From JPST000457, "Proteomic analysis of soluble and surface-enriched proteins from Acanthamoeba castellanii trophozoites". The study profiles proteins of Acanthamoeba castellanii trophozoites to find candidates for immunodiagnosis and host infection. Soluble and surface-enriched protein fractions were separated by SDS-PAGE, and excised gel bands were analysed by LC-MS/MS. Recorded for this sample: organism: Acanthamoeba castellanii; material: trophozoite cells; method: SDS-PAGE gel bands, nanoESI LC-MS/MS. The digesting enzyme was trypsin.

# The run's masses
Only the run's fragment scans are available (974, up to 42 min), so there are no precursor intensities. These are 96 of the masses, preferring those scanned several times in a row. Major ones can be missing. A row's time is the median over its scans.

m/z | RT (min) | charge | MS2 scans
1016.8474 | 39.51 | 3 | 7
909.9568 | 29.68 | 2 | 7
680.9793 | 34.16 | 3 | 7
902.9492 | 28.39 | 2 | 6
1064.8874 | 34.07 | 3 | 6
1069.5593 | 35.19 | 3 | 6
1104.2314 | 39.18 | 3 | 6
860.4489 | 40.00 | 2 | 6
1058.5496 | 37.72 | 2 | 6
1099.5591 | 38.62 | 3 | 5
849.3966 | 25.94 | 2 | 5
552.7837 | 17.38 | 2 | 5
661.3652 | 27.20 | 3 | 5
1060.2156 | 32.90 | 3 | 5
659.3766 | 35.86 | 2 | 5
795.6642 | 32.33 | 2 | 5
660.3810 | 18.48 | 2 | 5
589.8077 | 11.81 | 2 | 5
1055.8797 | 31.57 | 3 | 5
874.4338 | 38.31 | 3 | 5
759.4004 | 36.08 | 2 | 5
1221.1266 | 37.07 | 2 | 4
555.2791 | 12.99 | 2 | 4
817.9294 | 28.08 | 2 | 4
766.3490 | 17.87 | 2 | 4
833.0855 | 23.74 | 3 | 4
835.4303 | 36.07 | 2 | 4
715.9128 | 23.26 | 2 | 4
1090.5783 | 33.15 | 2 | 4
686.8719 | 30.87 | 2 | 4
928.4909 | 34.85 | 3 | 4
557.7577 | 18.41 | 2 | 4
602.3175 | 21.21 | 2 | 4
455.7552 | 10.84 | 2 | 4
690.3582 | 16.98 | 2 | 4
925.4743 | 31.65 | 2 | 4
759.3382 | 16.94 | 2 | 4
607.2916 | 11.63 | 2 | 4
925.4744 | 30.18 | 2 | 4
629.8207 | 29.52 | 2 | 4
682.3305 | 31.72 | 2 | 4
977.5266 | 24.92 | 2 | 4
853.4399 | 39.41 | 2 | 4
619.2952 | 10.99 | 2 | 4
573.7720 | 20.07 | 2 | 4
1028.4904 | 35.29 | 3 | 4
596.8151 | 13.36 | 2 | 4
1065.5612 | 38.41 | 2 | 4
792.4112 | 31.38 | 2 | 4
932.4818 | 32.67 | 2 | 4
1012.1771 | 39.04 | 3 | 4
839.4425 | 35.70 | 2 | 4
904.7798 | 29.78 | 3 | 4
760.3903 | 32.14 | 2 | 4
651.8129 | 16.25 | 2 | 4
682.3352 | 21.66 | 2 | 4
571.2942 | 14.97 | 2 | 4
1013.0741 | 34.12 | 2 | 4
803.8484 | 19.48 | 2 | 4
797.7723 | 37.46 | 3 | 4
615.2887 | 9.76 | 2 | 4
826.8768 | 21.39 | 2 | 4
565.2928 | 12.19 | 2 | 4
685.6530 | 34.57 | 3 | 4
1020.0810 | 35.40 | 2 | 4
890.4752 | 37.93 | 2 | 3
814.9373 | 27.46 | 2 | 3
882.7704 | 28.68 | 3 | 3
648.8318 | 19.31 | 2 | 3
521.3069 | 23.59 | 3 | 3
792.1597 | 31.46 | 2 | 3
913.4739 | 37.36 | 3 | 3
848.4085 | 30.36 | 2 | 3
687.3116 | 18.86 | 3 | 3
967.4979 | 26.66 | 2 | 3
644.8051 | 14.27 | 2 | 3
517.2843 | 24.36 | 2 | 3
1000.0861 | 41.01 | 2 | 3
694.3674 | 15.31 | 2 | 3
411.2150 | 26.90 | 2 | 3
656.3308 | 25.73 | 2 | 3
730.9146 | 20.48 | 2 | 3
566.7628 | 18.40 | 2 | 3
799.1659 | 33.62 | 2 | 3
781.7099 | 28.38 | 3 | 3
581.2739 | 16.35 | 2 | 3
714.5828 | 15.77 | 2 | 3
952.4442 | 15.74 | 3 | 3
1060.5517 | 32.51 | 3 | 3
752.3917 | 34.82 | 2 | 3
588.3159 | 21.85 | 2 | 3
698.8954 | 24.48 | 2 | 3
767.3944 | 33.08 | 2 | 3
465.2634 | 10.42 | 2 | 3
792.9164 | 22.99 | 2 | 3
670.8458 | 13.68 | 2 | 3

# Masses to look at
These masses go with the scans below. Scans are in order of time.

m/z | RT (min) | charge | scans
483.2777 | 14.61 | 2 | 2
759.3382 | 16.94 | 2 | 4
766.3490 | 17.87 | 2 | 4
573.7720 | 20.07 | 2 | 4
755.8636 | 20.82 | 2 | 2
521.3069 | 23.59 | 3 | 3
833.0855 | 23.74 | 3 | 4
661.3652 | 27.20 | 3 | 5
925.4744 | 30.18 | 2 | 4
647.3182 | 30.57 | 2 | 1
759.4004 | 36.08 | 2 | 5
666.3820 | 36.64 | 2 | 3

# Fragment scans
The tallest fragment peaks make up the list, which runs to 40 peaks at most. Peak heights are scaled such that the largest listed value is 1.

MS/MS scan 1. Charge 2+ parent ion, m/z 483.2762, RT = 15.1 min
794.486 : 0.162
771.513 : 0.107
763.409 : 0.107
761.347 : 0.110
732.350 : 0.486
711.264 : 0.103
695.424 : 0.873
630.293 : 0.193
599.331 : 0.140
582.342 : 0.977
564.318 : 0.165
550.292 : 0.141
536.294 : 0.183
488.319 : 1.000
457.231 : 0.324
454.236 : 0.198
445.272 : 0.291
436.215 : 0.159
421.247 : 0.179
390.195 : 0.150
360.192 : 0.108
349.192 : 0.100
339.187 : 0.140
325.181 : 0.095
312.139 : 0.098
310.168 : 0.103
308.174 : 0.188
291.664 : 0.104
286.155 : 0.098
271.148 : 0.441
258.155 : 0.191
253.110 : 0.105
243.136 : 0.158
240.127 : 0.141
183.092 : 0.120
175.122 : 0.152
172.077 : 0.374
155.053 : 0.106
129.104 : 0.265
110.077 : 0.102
Peak annotations: 445.272 is y4 | 582.342 is y5 | 291.664 is y5++ | 695.424 is y6 | 794.486 is y7 | 172.077 is b2 | 271.148 is b3 | 129.104 is y1-H2O | 258.155 is y2-NH3 | 243.136 is a3 | 308.174 is internal IHG
Putative peptide: GNVIHGLQK
Confidence in the match: fair, 75%
Not ruled out: other (speculative, 25%)

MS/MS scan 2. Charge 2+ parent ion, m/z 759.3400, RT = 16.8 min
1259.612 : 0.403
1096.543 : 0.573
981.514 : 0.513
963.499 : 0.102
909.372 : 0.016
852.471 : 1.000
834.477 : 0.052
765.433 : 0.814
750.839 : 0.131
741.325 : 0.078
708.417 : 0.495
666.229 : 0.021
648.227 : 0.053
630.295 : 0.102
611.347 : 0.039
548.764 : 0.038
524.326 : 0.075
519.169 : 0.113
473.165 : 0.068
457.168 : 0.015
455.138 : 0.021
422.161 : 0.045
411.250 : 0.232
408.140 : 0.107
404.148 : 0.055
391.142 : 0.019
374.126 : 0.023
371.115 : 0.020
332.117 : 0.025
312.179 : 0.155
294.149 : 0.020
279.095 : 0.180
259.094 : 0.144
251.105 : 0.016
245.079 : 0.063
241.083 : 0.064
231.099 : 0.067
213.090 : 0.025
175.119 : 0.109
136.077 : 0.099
Peak annotations: 175.119 is y1 | 312.179 is y2 | 411.250 is y3 | 524.326 is y4 | 611.347 is y5 | 708.417 is y6 | 765.433 is y7 | 852.471 is y8 | 981.514 is y9 | 1096.543 is y10 | 548.764 is y10++ | 1259.612 is y11 | 630.295 is y11++ | 259.094 is b2 | 422.161 is b3 | 666.229 is b5 | 834.477 is y8-H2O | 963.499 is y9-H2O | 241.083 is b2-H2O | 404.148 is b3-H2O | 519.169 is b4-H2O | 648.227 is b5-H2O | 231.099 is a2 | 750.839 is precursor-NH3++ | 245.079 is internal DE | 251.105 is internal YD-CO | 279.095 is internal YD | 408.140 is internal EYD | 136.077 is immonium Y
Putative peptide: EEYDESGPSIVHR
Confidence in the match: firm, 99%
Not ruled out: nothing close

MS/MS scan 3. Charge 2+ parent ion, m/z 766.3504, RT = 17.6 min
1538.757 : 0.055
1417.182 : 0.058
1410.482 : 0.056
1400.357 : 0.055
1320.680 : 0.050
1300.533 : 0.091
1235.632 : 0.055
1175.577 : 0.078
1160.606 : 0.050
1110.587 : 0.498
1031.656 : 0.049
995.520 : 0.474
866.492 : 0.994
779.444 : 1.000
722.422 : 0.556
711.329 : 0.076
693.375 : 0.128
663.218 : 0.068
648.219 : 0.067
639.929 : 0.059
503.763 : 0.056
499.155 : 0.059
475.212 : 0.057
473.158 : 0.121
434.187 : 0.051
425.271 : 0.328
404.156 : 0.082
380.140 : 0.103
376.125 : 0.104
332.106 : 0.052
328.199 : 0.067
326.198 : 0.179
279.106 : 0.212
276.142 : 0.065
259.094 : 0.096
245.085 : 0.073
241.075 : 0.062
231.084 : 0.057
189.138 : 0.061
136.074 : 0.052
Against scan 2, this peptide measures about 14.02 Da heavier. Shared peaks include that scan's b2. Moved by the same mass: that scan's y1 to 189.138, y2 to 326.198, y3 to 425.271, y6 to 722.422, y7 to 779.444.
Peak annotations: 189.138 is y1 | 326.198 is y2 | 425.271 is y3 | 722.422 is y6 | 779.444 is y7 | 866.492 is y8 | 995.520 is y9 | 1110.587 is y10 | 259.094 is b2 | 241.075 is b2-H2O | 404.156 is b3-H2O | 648.219 is b5-H2O | 332.106 is internal DES | 136.074 is immonium Y
Putative peptide: EEYDESGPSIVHR(me)
Confidence in the match: good, 90%
Not ruled out: nothing close

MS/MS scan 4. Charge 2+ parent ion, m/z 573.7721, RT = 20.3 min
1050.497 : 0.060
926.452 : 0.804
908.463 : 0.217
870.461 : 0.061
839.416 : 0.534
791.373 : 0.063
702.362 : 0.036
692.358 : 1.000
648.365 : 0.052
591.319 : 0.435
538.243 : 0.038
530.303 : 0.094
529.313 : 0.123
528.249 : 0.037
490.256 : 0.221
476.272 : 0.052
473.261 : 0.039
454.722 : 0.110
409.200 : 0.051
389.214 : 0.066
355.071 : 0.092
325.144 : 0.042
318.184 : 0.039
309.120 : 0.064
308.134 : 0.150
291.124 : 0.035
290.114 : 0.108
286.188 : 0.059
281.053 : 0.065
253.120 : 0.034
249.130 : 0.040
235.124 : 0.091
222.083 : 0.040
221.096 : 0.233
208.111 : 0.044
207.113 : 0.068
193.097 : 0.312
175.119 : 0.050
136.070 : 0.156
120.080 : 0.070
Peak annotations: 175.119 is y1 | 318.184 is y2 | 389.214 is y3 | 490.256 is y4 | 591.319 is y5 | 692.358 is y6 | 839.416 is y7 | 926.452 is y8 | 221.096 is b2 | 308.134 is b3 | 908.463 is y8-H2O | 454.722 is y8-H2O++ | 290.114 is b3-H2O | 538.243 is b5-H2O | 193.097 is a2 | 120.080 is immonium F
Putative peptide: GYSFTTTAE(me)R
Confidence in the match: good, 90%
Not ruled out: nothing close

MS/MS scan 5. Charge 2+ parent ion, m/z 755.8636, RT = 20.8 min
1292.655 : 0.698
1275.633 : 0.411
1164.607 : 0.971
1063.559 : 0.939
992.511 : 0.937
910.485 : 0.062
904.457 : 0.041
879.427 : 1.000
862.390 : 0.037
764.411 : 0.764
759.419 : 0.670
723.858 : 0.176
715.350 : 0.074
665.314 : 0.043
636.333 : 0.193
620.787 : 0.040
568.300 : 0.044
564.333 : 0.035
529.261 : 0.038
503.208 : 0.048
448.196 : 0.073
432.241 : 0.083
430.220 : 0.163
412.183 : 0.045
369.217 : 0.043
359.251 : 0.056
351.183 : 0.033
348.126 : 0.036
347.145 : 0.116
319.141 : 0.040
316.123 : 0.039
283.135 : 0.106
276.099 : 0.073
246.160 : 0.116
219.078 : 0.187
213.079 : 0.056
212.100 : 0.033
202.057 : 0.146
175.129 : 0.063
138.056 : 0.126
Peak annotations: none made
Putative peptide: unknown

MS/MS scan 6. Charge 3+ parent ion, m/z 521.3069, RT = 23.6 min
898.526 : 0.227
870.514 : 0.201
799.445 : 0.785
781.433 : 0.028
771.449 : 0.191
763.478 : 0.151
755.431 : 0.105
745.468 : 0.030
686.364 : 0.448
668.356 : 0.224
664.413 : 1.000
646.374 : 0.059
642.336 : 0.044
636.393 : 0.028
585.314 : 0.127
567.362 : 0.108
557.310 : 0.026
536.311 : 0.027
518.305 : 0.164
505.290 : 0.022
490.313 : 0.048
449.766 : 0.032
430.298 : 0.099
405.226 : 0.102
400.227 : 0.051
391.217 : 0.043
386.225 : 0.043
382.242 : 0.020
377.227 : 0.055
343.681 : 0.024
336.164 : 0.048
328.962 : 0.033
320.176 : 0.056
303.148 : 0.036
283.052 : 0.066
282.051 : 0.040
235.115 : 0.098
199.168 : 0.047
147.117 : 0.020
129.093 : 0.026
Peak annotations: none made
Putative peptide: unknown

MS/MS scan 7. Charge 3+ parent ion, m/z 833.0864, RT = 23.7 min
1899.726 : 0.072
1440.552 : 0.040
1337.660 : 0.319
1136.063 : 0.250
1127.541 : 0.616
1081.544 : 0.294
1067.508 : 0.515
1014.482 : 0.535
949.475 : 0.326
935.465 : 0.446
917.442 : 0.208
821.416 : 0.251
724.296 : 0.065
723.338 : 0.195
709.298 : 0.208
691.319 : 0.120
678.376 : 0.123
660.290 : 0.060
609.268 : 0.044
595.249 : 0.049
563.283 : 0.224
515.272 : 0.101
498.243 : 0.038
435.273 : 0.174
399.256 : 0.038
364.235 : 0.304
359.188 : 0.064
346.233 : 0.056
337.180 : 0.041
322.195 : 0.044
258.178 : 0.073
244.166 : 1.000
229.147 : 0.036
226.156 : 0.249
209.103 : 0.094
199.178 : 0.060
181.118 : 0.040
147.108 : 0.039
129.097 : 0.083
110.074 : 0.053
Peak annotations: none made
Putative peptide: not identified

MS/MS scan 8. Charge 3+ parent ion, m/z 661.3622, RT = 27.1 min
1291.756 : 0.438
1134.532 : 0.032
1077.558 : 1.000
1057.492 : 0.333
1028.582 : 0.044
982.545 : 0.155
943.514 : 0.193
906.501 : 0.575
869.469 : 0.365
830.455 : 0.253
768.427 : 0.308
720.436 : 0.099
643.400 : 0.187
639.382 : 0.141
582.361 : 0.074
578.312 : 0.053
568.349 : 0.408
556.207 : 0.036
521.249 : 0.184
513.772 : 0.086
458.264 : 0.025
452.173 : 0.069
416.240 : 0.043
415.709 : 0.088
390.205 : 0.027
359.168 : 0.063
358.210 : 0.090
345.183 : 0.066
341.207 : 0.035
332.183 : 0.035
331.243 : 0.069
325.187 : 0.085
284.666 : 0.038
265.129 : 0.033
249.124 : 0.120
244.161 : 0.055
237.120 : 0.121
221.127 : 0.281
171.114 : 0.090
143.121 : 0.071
Peak annotations: 244.161 is y2 | 358.210 is y3 | 568.349 is y5 | 284.666 is y5++ | 639.382 is y6 | 768.427 is y7 | 869.469 is y8 | 982.545 is y9 | 1291.756 is y12 | 906.501 is y16++ | 171.114 is b2 | 143.121 is a2 | 325.187 is internal PLN
Putative peptide: VAPE(me)E(me)HPVLLTEAPLNPK
Confidence in the match: good, 85%
Not ruled out: other (speculative, 15%)

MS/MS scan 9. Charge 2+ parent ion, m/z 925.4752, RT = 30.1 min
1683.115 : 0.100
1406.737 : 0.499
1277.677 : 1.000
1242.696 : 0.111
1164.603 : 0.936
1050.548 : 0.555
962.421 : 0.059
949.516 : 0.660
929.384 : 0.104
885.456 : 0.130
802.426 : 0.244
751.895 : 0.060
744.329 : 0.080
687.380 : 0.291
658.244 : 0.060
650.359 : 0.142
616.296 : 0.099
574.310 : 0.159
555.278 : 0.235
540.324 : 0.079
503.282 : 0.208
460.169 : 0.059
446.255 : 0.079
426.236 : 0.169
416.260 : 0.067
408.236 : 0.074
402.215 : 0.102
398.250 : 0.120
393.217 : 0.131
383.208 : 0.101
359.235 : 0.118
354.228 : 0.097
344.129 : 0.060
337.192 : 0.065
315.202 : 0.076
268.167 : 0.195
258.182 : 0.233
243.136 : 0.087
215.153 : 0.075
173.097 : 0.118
Peak annotations: none made
Putative peptide: no reliable match

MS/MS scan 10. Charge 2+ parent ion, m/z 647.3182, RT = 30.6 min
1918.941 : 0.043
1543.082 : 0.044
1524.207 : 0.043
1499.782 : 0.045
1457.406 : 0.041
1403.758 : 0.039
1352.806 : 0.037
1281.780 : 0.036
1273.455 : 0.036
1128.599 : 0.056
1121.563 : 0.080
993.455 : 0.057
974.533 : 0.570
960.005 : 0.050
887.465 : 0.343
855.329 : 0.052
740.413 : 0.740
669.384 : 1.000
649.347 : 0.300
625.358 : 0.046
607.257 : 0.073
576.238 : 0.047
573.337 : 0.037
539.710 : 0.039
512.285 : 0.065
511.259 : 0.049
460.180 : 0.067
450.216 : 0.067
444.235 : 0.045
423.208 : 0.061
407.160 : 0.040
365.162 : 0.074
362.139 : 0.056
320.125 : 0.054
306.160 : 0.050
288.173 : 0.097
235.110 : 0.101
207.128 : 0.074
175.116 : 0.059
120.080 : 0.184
Peak annotations: 175.116 is y1 | 669.384 is y5 | 740.413 is y6 | 887.465 is y7 | 444.235 is y7++ | 974.533 is y8 | 1121.563 is y9 | 320.125 is b3 | 407.160 is b4 | 607.257 is b6-H2O | 120.080 is immonium F
Putative peptide: DGFSFAPHFLR
Confidence in the match: firm, 99%
Not ruled out: nothing close

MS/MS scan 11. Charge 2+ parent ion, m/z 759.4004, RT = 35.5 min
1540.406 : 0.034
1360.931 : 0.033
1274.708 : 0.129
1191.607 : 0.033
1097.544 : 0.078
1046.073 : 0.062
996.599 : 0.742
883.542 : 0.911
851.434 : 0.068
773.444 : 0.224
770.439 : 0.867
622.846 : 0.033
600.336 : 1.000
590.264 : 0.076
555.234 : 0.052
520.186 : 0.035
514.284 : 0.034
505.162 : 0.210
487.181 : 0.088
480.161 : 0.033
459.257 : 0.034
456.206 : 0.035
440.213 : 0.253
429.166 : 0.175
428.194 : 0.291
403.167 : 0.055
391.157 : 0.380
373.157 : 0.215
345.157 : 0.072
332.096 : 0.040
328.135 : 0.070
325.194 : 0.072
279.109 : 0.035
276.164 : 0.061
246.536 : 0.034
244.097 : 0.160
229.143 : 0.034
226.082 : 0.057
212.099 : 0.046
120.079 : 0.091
Peak annotations: none made
Putative peptide: unidentified

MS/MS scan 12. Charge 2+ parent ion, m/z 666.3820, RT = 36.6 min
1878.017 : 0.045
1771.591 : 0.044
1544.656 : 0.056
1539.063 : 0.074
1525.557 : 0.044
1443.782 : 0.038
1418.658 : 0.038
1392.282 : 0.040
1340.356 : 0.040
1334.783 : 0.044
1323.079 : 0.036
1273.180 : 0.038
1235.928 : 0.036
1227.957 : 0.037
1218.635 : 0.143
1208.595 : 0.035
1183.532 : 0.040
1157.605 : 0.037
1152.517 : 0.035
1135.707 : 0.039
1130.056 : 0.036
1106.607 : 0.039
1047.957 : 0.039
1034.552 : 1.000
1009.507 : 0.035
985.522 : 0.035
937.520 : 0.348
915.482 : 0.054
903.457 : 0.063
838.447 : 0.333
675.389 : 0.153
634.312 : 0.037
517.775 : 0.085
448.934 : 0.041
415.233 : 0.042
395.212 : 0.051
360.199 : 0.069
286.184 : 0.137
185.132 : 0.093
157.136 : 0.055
Peak annotations: 286.184 is y2 | 415.233 is y3 | 675.389 is y5 | 838.447 is y6 | 937.520 is y7 | 1034.552 is y8 | 517.775 is y8++ | 185.132 is b2 | 157.136 is a2 | 360.199 is internal PVY
Putative peptide: IALPVYLFEPR(me)
Confidence in the match: fair, 70%
Not ruled out: IALPVYLFE(me)PR (speculative, 20%)
The doubt is over which residue is modified.

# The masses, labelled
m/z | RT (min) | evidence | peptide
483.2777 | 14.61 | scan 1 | GNVIHGLQK (uncertain)
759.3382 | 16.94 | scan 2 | EEYDESGPSIVHR
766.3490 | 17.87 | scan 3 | EEYDESGPSIVHR(me)
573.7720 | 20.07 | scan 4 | GYSFTTTAE(me)R
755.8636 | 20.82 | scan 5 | unlabelled
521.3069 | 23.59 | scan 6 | unlabelled
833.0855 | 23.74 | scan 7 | unlabelled
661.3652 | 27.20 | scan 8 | VAPE(me)E(me)HPVLLTEAPLNPK
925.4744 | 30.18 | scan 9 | unlabelled
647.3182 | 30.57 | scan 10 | DGFSFAPHFLR
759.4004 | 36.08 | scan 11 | unlabelled
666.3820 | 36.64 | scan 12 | IALPVYLFEPR(me) (site uncertain)